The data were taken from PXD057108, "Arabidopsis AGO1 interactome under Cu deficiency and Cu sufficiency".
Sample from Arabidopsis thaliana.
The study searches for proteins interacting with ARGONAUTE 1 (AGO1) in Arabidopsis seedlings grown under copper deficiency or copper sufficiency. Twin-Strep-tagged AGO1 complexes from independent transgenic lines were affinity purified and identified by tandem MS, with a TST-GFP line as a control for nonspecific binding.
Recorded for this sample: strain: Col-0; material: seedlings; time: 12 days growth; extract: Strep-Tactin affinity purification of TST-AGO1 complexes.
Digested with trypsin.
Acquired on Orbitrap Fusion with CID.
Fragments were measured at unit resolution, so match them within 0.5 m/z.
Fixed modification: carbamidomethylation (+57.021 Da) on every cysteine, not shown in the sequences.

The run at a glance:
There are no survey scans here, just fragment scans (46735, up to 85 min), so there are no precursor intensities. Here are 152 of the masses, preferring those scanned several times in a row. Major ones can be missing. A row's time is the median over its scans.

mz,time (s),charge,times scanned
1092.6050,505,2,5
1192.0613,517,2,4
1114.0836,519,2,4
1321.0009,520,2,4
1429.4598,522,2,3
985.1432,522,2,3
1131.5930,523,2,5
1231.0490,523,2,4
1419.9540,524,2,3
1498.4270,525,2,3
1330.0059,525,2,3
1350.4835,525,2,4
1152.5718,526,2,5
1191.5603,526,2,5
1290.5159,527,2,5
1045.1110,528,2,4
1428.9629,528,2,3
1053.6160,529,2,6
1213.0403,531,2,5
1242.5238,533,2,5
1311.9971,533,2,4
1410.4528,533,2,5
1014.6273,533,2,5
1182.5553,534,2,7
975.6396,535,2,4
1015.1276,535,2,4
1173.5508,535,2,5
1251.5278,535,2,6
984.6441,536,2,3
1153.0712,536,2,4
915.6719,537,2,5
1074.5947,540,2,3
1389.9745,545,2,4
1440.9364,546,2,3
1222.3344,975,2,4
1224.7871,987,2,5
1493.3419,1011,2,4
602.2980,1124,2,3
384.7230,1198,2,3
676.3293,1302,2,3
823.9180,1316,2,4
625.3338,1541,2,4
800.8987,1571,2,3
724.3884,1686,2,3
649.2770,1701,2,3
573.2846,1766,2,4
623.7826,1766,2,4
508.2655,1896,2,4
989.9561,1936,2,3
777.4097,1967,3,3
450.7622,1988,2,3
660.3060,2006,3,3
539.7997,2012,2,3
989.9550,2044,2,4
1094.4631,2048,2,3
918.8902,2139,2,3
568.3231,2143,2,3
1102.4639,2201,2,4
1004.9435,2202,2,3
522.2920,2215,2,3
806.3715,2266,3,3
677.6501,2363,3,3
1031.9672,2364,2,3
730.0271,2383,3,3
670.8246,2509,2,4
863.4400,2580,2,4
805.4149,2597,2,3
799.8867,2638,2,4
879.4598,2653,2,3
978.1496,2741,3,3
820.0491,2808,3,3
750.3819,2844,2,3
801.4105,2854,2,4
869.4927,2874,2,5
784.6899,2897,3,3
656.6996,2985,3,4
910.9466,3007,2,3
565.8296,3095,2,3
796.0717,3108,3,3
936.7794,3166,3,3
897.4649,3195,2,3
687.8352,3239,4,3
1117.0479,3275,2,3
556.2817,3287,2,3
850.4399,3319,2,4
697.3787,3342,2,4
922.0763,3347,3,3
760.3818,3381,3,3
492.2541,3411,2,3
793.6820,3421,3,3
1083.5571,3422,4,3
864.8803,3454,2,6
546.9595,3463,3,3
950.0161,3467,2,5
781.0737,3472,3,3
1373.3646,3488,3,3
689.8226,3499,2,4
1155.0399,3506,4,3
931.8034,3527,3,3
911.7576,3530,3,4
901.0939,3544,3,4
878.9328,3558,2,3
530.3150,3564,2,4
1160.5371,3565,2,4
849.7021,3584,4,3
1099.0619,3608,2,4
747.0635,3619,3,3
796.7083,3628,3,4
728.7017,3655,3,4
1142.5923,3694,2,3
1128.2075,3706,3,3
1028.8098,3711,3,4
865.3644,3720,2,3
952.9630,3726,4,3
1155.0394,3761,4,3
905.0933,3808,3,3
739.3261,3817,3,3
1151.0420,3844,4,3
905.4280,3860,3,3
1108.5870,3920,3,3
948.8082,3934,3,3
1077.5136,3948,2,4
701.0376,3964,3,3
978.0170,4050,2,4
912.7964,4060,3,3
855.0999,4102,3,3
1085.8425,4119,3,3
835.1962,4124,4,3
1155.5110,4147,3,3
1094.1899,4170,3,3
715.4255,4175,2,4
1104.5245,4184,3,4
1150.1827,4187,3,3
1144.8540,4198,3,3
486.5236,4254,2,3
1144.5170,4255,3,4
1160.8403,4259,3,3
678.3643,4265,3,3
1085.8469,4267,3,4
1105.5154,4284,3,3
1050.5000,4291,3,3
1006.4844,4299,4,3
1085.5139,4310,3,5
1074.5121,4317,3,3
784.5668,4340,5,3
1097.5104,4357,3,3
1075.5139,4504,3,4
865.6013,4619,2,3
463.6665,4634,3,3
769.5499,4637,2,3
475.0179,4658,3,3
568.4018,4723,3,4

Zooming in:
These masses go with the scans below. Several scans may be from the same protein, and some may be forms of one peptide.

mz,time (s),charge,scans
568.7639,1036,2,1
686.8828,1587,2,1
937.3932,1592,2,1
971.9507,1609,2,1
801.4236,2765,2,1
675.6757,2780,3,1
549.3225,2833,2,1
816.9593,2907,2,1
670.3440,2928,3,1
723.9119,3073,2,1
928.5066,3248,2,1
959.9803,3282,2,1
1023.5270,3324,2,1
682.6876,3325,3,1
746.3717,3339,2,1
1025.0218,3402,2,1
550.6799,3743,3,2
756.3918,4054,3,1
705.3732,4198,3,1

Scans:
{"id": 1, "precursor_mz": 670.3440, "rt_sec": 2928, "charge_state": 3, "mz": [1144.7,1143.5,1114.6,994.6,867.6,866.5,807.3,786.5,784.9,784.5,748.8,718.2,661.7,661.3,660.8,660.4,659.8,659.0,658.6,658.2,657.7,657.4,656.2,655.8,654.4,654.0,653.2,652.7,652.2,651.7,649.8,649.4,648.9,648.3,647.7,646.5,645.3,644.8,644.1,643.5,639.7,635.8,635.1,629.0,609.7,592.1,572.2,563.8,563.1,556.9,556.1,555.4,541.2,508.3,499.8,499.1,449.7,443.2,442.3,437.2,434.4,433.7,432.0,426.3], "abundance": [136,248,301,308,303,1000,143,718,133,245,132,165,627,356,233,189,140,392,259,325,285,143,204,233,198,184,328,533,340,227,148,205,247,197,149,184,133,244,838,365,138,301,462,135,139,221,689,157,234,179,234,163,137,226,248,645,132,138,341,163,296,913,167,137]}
Candidate: RMDDEAPTVQPDLVPVAR, probability 0.90
Source protein: 5'-3' exoribonuclease 3 (XRN3, Q9FQ03)
Peaks accounted for: 442.3 (y4), 541.2 (y5), 866.5 (y8), 994.6 (y9), 646.5 (y12^2), 718.2 (b6), 508.3 (b9^2), 1143.5 (b10), 572.2 (b10^2), 784.5 (b14^2), 443.2 (y4 isotope), 867.6 (y8 isotope), 1144.7 (b10 isotope)

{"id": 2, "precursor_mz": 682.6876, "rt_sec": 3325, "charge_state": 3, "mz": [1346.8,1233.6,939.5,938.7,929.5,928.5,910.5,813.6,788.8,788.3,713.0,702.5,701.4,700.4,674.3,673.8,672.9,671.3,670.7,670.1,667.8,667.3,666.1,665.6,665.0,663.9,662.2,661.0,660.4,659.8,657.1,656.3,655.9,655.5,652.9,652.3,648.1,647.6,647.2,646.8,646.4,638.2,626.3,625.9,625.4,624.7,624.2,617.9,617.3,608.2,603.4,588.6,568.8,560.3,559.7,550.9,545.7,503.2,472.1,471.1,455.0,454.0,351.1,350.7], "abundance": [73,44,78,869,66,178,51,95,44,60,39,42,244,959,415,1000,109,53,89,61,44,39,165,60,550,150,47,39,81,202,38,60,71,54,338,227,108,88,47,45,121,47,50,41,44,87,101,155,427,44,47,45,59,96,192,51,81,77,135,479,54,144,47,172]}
Candidate: AVSGRPGGCYLDIPTDVLR, probability 0.99
Source protein: 2-hydroxyacyl-CoA lyase (HACL, Q9LF46)
Peaks accounted for: 603.4 (y5), 700.4 (y6), 350.7 (y6^2), 813.6 (y7), 928.5 (y8), 938.7 (y17^2), 471.1 (b5), 503.2 (b10^2), 559.7 (b11^2), 1233.6 (b12), 617.3 (b12^2), 673.8 (b13^2), 910.5 (y8-18), 665.0 (b13-18^2), 472.1 (b5 isotope), 701.4 (y6 isotope), 929.5 (y8 isotope)

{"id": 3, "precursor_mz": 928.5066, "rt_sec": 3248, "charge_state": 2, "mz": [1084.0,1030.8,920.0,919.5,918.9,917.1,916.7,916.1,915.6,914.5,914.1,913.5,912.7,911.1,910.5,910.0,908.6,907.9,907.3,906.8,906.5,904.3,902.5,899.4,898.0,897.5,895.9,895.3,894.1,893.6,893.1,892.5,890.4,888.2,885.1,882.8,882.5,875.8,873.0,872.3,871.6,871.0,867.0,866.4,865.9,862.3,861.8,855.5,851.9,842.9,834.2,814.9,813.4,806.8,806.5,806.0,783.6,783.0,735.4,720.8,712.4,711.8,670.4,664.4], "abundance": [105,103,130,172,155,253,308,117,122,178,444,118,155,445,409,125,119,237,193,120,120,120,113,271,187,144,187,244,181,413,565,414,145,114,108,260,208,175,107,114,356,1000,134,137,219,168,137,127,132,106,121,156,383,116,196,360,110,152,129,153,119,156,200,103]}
Candidate: DGQTREHALLAFTLGVK, probability 0.95
Source protein: Elongation factor 1-alpha 1 (A1, P0DH99)
Peaks accounted for: 664.4 (y6), 735.4 (y7), 871.0 (y16^2), 895.3 (b8), 806.0 (b15^2), 806.5 (b7-18), 919.5 (precursor-18^2)

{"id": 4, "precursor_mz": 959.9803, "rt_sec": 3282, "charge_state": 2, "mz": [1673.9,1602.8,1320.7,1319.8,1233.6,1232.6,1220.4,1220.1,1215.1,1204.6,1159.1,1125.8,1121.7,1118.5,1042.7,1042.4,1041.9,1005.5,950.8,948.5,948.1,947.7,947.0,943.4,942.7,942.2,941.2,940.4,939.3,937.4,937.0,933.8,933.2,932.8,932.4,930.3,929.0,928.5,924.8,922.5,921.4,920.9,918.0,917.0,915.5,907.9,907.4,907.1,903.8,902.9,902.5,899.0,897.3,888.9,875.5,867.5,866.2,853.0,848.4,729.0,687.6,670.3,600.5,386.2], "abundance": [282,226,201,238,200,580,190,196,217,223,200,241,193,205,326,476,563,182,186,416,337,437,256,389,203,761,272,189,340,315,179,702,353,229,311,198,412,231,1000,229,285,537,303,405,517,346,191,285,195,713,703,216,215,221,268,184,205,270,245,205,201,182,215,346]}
Candidate: DVGRGDFQELDQIEAVK, probability 0.99
Source protein: 2-hydroxyacyl-CoA lyase (HACL, Q9LF46)
Peaks accounted for: 687.6 (y6), 915.5 (y8), 1319.8 (y11), 853.0 (y15^2), 902.9 (y16^2), 875.5 (b8), 1232.6 (b11), 1602.8 (b14), 1673.9 (b15), 670.3 (y6-17), 1204.6 (a11), 950.8 (precursor-18^2), 1233.6 (b11 isotope), 1320.7 (y11 isotope)

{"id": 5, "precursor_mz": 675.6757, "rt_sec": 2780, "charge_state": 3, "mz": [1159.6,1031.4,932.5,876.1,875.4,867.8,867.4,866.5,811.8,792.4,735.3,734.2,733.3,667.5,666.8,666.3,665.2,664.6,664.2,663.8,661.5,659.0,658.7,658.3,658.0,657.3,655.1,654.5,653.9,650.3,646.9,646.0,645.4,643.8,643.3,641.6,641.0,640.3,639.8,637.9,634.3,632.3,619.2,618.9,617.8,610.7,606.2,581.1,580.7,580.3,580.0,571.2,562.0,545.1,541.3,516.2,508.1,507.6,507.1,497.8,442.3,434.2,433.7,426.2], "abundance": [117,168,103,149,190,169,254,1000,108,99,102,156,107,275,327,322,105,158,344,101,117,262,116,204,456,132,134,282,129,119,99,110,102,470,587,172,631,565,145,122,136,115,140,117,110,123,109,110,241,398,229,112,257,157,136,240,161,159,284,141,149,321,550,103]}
Relative to scan 1, this peptide measures about 16.00 Da heavier. Recurring here: that scan's y4, y5 and y8. Moved by the same mass, divided by the ion's charge: scan 1's b6 to 734.2, b10 to 1159.6, b10^2 to 580.3, b14^2 to 792.4.
Candidate: RM[Oxidation]DDEAPTVQPDLVPVAR, probability 0.90
Source protein: 5'-3' exoribonuclease 3 (XRN3, Q9FQ03)
Peaks accounted for: 442.3 (y4), 541.3 (y5), 654.5 (y6), 866.5 (y8), 433.7 (y8^2), 497.8 (y9^2), 734.2 (b6), 932.5 (b8), 1031.4 (b9), 1159.6 (b10), 580.3 (b10^2), 792.4 (b14^2), 516.2 (b9^2 or b4-18), 867.4 (y8 isotope)

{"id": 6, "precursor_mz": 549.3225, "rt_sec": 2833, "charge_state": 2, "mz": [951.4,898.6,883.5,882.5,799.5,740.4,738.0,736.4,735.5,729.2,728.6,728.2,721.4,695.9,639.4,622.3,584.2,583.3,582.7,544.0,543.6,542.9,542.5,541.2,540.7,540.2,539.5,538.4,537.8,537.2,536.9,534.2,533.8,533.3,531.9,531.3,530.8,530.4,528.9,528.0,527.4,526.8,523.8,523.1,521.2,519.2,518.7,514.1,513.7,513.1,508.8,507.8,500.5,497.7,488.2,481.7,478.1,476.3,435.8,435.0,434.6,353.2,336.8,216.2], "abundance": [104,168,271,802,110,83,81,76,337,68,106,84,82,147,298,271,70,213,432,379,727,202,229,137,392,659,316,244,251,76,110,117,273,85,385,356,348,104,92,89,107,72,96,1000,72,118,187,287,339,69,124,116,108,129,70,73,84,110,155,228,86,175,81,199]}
Candidate: SKFLGASLFK, probability 0.99
Source protein: Polyadenylate-binding protein-interacting protein 3 (CID3, Q8L793)
Peaks accounted for: 622.3 (y6), 735.5 (y7), 882.5 (y8), 216.2 (b2), 476.3 (b4), 533.3 (b5), 540.2 (precursor-18^2), 736.4 (y7 isotope), 883.5 (y8 isotope)

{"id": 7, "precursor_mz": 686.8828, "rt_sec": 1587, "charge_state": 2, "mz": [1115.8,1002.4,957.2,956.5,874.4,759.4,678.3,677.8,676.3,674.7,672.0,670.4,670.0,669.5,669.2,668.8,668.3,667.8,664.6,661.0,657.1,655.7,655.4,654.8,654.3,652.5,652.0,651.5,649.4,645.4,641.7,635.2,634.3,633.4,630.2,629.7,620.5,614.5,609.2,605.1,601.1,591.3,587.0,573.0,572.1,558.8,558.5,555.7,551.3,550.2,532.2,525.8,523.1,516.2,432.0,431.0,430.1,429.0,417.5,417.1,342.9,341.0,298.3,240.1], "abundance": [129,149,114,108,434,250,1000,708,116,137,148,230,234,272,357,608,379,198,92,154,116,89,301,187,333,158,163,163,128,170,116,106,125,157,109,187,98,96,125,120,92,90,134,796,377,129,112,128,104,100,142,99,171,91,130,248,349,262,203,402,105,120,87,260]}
Candidate: GTVLKDNLDGKGR, probability 0.99
Source protein: FAD/NAD(P)-binding domain-containing protein (At3g44190, A0A654FCJ9)
Peaks accounted for: 417.1 (y4), 532.2 (y5), 645.4 (y6), 759.4 (y7), 874.4 (y8), 1002.4 (y9), 558.5 (y10^2), 956.5 (b9), 240.1 (b3-18), 678.3 (precursor-18^2)

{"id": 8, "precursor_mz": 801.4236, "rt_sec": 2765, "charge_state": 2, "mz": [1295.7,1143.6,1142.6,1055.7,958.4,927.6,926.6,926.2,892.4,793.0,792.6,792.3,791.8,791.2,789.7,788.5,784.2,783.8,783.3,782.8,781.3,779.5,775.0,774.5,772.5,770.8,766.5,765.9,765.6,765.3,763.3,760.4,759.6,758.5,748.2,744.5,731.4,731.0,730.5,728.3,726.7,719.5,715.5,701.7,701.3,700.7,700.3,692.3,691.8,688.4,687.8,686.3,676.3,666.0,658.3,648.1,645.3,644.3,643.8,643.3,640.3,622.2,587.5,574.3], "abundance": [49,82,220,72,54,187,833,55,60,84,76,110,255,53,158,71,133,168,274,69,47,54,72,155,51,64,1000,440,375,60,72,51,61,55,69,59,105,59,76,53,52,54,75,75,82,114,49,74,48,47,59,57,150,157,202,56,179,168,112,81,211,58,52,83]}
Candidate: ATVTSSEPALANLEAK, probability 0.99
Source protein: HAD-superfamily hydrolase, subfamily IG, 5'-nucleotidase (At2g23890, A0A178VR03)
Peaks accounted for: 574.3 (y5), 645.3 (y6), 758.5 (y7), 926.6 (y9), 1055.7 (y10), 666.0 (y13^2), 765.9 (y15^2), 676.3 (b7), 658.3 (b7-18), 1142.6 (y11 or b12), 792.3 (precursor-18^2), 927.6 (y9 isotope)

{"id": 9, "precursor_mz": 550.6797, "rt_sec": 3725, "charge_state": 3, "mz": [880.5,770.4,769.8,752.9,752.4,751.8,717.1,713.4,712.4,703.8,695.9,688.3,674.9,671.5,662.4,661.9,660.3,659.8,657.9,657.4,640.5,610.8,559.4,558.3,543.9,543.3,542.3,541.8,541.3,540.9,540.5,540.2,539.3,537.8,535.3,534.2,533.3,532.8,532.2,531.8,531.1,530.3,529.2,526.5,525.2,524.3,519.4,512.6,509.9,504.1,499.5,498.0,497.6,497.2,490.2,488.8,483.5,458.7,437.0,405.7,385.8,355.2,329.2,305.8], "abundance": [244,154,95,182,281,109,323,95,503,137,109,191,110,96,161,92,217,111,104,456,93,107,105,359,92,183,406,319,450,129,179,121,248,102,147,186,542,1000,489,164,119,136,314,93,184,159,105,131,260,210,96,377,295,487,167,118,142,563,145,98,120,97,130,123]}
Candidate: LLKIPADELVQVIAK, probability 0.99
Source protein: Polyadenylate-binding protein-interacting protein 3 (CID3, Q8L793)
Peaks accounted for: 558.3 (y5), 657.4 (y6), 770.4 (y7), 385.8 (y7^2), 712.4 (y13^2), 355.2 (b3), 880.5 (b8), 497.2 (b9^2), 610.8 (b11^2), 660.3 (b12^2), 717.1 (b13^2), 752.4 (b14^2), 559.4 (y5 isotope)

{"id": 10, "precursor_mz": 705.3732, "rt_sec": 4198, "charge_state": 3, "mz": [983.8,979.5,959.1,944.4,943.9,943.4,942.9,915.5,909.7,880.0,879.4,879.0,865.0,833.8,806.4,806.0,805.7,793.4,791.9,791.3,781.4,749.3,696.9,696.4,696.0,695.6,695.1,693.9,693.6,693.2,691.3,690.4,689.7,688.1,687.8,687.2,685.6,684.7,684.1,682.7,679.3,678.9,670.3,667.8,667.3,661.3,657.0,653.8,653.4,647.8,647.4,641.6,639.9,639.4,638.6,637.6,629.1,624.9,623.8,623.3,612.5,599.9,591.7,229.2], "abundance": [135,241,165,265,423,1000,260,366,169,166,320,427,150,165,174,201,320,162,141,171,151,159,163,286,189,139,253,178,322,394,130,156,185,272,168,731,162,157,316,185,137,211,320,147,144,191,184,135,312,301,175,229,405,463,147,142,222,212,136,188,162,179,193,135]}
Candidate: VEQFIQAVGSFEDKIFQK as its M+1 isotope, probability 0.60 or something unlisted, probability 0.40
Source protein: 5'-3' exoribonuclease 3 (XRN3, Q9FQ03), if the peptide is right
Peaks accounted for: 599.9 (y10^2), 805.7 (y14^2), 879.0 (y15^2), 943.4 (y16^2), 229.2 (b2), 915.5 (b8)

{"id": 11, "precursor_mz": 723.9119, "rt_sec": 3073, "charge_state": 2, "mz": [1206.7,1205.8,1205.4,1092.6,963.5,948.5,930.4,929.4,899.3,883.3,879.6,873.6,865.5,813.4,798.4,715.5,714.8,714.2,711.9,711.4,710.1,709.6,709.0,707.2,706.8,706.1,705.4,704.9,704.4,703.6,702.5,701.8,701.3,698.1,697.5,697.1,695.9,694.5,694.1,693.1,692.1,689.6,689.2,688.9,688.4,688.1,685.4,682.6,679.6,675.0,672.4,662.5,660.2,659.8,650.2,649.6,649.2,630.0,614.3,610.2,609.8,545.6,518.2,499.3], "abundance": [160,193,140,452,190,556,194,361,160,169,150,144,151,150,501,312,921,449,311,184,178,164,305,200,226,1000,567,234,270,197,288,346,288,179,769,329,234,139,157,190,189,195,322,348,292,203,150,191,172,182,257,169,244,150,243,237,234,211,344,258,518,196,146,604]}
Candidate: KLLYMAIDGVAPR, probability 0.99
Source protein: 5'-3' exoribonuclease 3 (XRN3, Q9FQ03)
Peaks accounted for: 499.3 (y5), 614.3 (y6), 798.4 (y8), 929.4 (y9), 1092.6 (y10), 659.8 (y12^2), 518.2 (b4), 948.5 (b8), 714.8 (precursor-18^2), 930.4 (y9 isotope)

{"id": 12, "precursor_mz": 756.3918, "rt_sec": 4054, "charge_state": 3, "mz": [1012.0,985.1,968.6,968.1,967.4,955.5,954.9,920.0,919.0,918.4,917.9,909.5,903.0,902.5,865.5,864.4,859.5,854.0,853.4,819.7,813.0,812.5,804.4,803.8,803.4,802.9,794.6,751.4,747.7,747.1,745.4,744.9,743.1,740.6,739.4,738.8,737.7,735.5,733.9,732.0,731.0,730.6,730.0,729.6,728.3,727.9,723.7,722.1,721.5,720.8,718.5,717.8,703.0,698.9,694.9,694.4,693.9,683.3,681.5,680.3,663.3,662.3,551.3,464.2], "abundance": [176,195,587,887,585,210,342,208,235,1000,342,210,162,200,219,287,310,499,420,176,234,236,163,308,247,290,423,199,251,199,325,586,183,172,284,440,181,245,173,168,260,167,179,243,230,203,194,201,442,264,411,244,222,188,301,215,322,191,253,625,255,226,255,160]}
Candidate: GYIVETPDELKSALAESFAAR, probability 0.99
Source protein: 2-hydroxyacyl-CoA lyase (HACL, Q9LF46)
Peaks accounted for: 464.2 (y4), 551.3 (y5), 680.3 (y6), 751.4 (y7), 864.4 (y8), 802.9 (y15^2), 853.4 (y16^2), 917.9 (y17^2), 967.4 (y18^2), 663.3 (b6), 794.6 (b15^2), 902.5 (b17^2)

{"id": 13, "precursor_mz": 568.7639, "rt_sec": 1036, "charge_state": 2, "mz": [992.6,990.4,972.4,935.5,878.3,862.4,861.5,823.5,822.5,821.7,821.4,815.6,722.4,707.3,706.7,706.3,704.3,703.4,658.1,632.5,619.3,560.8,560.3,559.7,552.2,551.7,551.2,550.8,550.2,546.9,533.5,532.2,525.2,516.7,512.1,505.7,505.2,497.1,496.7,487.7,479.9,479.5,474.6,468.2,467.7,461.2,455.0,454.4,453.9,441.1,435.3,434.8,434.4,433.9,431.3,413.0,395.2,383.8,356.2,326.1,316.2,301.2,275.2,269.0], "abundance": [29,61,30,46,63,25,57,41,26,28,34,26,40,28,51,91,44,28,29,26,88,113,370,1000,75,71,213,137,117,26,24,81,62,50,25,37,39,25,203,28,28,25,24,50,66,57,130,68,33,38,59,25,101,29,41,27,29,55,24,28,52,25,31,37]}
Candidate: SGGGGDSSASQVK, probability 0.99
Source protein: RRM domain-containing protein (C24_LOCUS15513, A0A5S9XK88)
Peaks accounted for: 461.2 (y4), 532.2 (y5), 619.3 (y6), 706.3 (y7), 821.4 (y8), 878.3 (y9), 935.5 (y10), 992.6 (y11), 496.7 (y11^2), 316.2 (b5), 990.4 (b12), 356.2 (y3-18), 413.0 (b6-18), 972.4 (b12-18), 559.7 (precursor-18^2)

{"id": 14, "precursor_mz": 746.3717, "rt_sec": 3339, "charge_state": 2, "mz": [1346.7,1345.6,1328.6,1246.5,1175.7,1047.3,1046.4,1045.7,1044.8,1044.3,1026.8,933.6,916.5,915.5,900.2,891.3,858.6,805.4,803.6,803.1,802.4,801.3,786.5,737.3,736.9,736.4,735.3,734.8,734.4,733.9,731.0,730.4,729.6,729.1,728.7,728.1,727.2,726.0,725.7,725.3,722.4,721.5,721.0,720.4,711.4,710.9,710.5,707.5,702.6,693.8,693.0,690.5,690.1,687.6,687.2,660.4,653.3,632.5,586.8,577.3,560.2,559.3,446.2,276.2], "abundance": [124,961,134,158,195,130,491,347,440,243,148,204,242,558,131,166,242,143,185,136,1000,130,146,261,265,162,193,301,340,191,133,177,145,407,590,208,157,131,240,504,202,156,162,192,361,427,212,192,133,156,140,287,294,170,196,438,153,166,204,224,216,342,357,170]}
Compared with scan 4, the neutral mass is about 427.22 Da lighter. Recurring here: that scan's y6 and y8. Shifted by that mass: that scan's b11 to 805.4 (b7 here), b14 to 1175.7 (b10 here), b15 to 1246.5 (b11 here).
Candidate: GDFQELDQIEAVK, probability 0.99
Source protein: 2-hydroxyacyl-CoA lyase (HACL, Q9LF46)
Peaks accounted for: 446.2 (y4), 559.3 (y5), 687.2 (y6), 802.4 (y7), 915.5 (y8), 1044.8 (y9), 586.8 (y10^2), 660.4 (y11^2), 577.3 (b5), 690.1 (b6), 805.4 (b7), 933.6 (b8), 1046.4 (b9), 1175.7 (b10), 1246.5 (b11), 1345.6 (b12), 1328.6 (b12-17), 737.3 (precursor-18^2), 916.5 (y8 isotope), 1045.7 (y9 isotope), 1047.3 (b9 isotope), 1346.7 (b12 isotope)

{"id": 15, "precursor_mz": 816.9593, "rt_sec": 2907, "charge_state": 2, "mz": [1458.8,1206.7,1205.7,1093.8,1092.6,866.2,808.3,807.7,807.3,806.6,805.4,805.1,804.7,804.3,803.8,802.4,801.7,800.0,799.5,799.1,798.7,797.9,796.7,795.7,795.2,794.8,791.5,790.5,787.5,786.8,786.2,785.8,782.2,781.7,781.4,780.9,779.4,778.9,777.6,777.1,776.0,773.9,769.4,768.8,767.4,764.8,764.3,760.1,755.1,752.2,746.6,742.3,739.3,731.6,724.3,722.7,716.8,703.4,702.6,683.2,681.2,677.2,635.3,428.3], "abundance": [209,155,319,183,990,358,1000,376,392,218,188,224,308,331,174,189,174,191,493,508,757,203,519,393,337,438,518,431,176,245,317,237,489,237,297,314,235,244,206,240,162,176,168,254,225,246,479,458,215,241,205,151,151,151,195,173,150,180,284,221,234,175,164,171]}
Candidate: ITGRIPESLTNIYR, probability 0.99
Source protein: Leucine-rich repeat (LRR) family protein (At3g20820, Q9LT39)
Peaks accounted for: 779.4 (y6), 1092.6 (y9), 1205.7 (y10), 428.3 (b4), 767.4 (b7), 1458.8 (b13), 808.3 (precursor-18^2), 1206.7 (y10 isotope)

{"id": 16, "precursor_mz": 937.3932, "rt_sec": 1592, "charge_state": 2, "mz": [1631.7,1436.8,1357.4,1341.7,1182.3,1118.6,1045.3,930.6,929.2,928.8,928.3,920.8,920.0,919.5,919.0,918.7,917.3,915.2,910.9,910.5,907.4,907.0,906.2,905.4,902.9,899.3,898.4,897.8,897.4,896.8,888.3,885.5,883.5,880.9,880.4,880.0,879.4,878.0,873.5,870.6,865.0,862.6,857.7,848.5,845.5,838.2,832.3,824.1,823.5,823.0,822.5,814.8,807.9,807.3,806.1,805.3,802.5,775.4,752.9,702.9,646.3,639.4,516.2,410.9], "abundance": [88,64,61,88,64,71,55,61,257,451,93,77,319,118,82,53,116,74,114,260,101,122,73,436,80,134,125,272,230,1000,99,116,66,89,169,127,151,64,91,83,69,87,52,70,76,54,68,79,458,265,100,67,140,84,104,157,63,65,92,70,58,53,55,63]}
Candidate: QMICCCNKM[Oxidation]DATTPK, probability 0.90
Source protein: Elongation factor 1-alpha 1 (A1, P0DH99)
Peaks accounted for: 907.4 (y8), 1341.7 (y11), 807.9 (y13^2), 873.5 (y14^2), 1357.4 (b10), 516.2 (b4-17), 928.8 (precursor-18^2)

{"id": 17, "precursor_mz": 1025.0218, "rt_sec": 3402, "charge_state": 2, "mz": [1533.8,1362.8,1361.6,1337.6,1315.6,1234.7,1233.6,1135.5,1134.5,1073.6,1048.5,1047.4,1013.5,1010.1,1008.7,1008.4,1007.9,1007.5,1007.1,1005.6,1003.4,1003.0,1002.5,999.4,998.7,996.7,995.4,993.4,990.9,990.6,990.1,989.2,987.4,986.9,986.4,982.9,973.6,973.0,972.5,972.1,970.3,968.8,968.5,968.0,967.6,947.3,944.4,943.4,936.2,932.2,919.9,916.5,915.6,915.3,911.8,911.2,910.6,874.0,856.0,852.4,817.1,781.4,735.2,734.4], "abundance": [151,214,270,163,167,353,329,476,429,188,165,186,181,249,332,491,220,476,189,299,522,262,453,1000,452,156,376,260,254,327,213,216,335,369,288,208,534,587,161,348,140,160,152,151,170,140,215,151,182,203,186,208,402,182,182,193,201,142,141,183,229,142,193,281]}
Candidate: FVVGLGDKVSPTDIEEGMR, probability 0.90
Source protein: 26S proteasome regulatory subunit 7 homolog A (RPT1A, Q9SSB5)
Peaks accounted for: 734.4 (y6), 1047.4 (y9), 1134.5 (y10), 1233.6 (y11), 1361.6 (y12), 1533.8 (y14), 915.6 (b9), 1002.5 (b10), 1315.6 (b13), 916.5 (b9 isotope), 1362.8 (y12 isotope)

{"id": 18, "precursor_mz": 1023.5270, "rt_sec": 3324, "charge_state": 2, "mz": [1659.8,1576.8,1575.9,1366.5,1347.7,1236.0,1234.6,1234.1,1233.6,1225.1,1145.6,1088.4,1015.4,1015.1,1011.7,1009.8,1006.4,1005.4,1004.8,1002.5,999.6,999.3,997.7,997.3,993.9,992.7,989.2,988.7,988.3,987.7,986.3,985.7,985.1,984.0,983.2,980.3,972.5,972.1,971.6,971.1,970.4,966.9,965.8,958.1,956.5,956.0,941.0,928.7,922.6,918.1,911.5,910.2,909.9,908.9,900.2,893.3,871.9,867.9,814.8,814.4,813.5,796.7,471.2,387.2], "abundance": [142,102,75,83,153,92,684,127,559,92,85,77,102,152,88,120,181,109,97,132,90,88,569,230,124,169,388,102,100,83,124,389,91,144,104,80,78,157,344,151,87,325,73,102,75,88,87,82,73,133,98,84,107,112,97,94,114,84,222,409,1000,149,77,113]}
The same neutral mass as scan 2, at another charge and at about the same time. Shared peaks include that scan's b5, b12, y7 and y8.
Candidate: AVSGRPGGCYLDIPTDVLR, probability 0.90
Source protein: 2-hydroxyacyl-CoA lyase (HACL, Q9LF46)
Peaks accounted for: 387.2 (y3), 813.5 (y7), 928.7 (y8), 1575.9 (y14), 471.2 (b5), 1005.4 (b10), 1233.6 (b12), 1659.8 (b16), 911.5 (y8-17), 1347.7 (y11-17), 988.3 (y18^2 or b10-17), 814.4 (y7 isotope)

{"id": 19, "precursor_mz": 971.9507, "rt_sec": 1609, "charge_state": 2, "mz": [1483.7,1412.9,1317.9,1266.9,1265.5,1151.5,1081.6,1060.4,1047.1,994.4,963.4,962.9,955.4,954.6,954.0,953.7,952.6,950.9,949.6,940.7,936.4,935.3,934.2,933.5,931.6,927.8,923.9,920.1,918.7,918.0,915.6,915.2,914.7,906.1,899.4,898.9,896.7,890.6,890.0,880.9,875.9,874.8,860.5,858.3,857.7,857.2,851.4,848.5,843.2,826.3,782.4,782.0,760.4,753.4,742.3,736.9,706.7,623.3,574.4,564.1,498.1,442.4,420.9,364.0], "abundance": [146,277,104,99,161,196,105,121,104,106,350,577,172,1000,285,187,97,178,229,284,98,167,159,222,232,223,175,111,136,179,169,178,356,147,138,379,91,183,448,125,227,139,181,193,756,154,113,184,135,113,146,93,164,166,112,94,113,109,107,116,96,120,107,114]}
Candidate: EKSDAFNSDTTEEDKVK, probability 0.99
Source protein: 5'-3' exoribonuclease 3 (XRN3, Q9FQ03)
Peaks accounted for: 848.5 (y7), 949.6 (y8), 1151.5 (y10), 1265.5 (y11), 1412.9 (y12), 1483.7 (y13), 994.4 (b9), 898.9 (b16^2), 931.6 (y8-18), 442.4 (b4-18), 962.9 (precursor-18^2)

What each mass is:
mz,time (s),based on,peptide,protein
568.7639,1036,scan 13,SGGGGDSSASQVK,RRM domain-containing protein (A0A5S9XK88)
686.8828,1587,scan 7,GTVLKDNLDGKGR,FAD/NAD(P)-binding domain-containing protein (A0A654FCJ9)
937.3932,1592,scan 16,QMICCCNKM[Oxidation]DATTPK,A1
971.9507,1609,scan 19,EKSDAFNSDTTEEDKVK,XRN3
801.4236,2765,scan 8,ATVTSSEPALANLEAK,"HAD-superfamily hydrolase, subfamily IG, 5'-nucleotidase (A0A178VR03)"
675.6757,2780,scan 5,RM[Oxidation]DDEAPTVQPDLVPVAR,XRN3
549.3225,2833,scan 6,SKFLGASLFK,CID3
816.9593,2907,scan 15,ITGRIPESLTNIYR,Leucine-rich repeat (LRR) family protein (Q9LT39)
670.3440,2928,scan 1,RMDDEAPTVQPDLVPVAR,XRN3
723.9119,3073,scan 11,KLLYMAIDGVAPR,XRN3
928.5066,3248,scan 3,DGQTREHALLAFTLGVK,A1
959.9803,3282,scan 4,DVGRGDFQELDQIEAVK,HACL
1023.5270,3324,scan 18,AVSGRPGGCYLDIPTDVLR,HACL
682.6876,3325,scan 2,AVSGRPGGCYLDIPTDVLR,HACL
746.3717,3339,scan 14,GDFQELDQIEAVK,HACL
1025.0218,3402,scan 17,FVVGLGDKVSPTDIEEGMR,RPT1A
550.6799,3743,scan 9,LLKIPADELVQVIAK,CID3
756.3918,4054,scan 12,GYIVETPDELKSALAESFAAR,HACL
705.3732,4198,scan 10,VEQFIQAVGSFEDKIFQK as its M+1 isotope (uncertain),"XRN3, if the peptide is right"

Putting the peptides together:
- Scans 1, 5, 11 and 19: 3 peptides of 5'-3' exoribonuclease 3 (XRN3, Q9FQ03). These scans cover residues 96-108, 430-447 and 516-532 of its 1020 residues. Scan 10 may belong here too.
- Scans 2, 4, 12, 14 and 18: 4 peptides of 2-hydroxyacyl-CoA lyase (HACL, Q9LF46). These scans cover residues 114-130, 156-174 and 528-548 of its 572 residues.
- Scans 3 and 16: 2 peptides of Elongation factor 1-alpha 1 (A1, P0DH99). These scans cover residues 130-161 of its 449 residues.
- Scans 6 and 9: 2 peptides of Polyadenylate-binding protein-interacting protein 3 (CID3, Q8L793). These scans cover residues 115-129 and 380-389 of its 587 residues.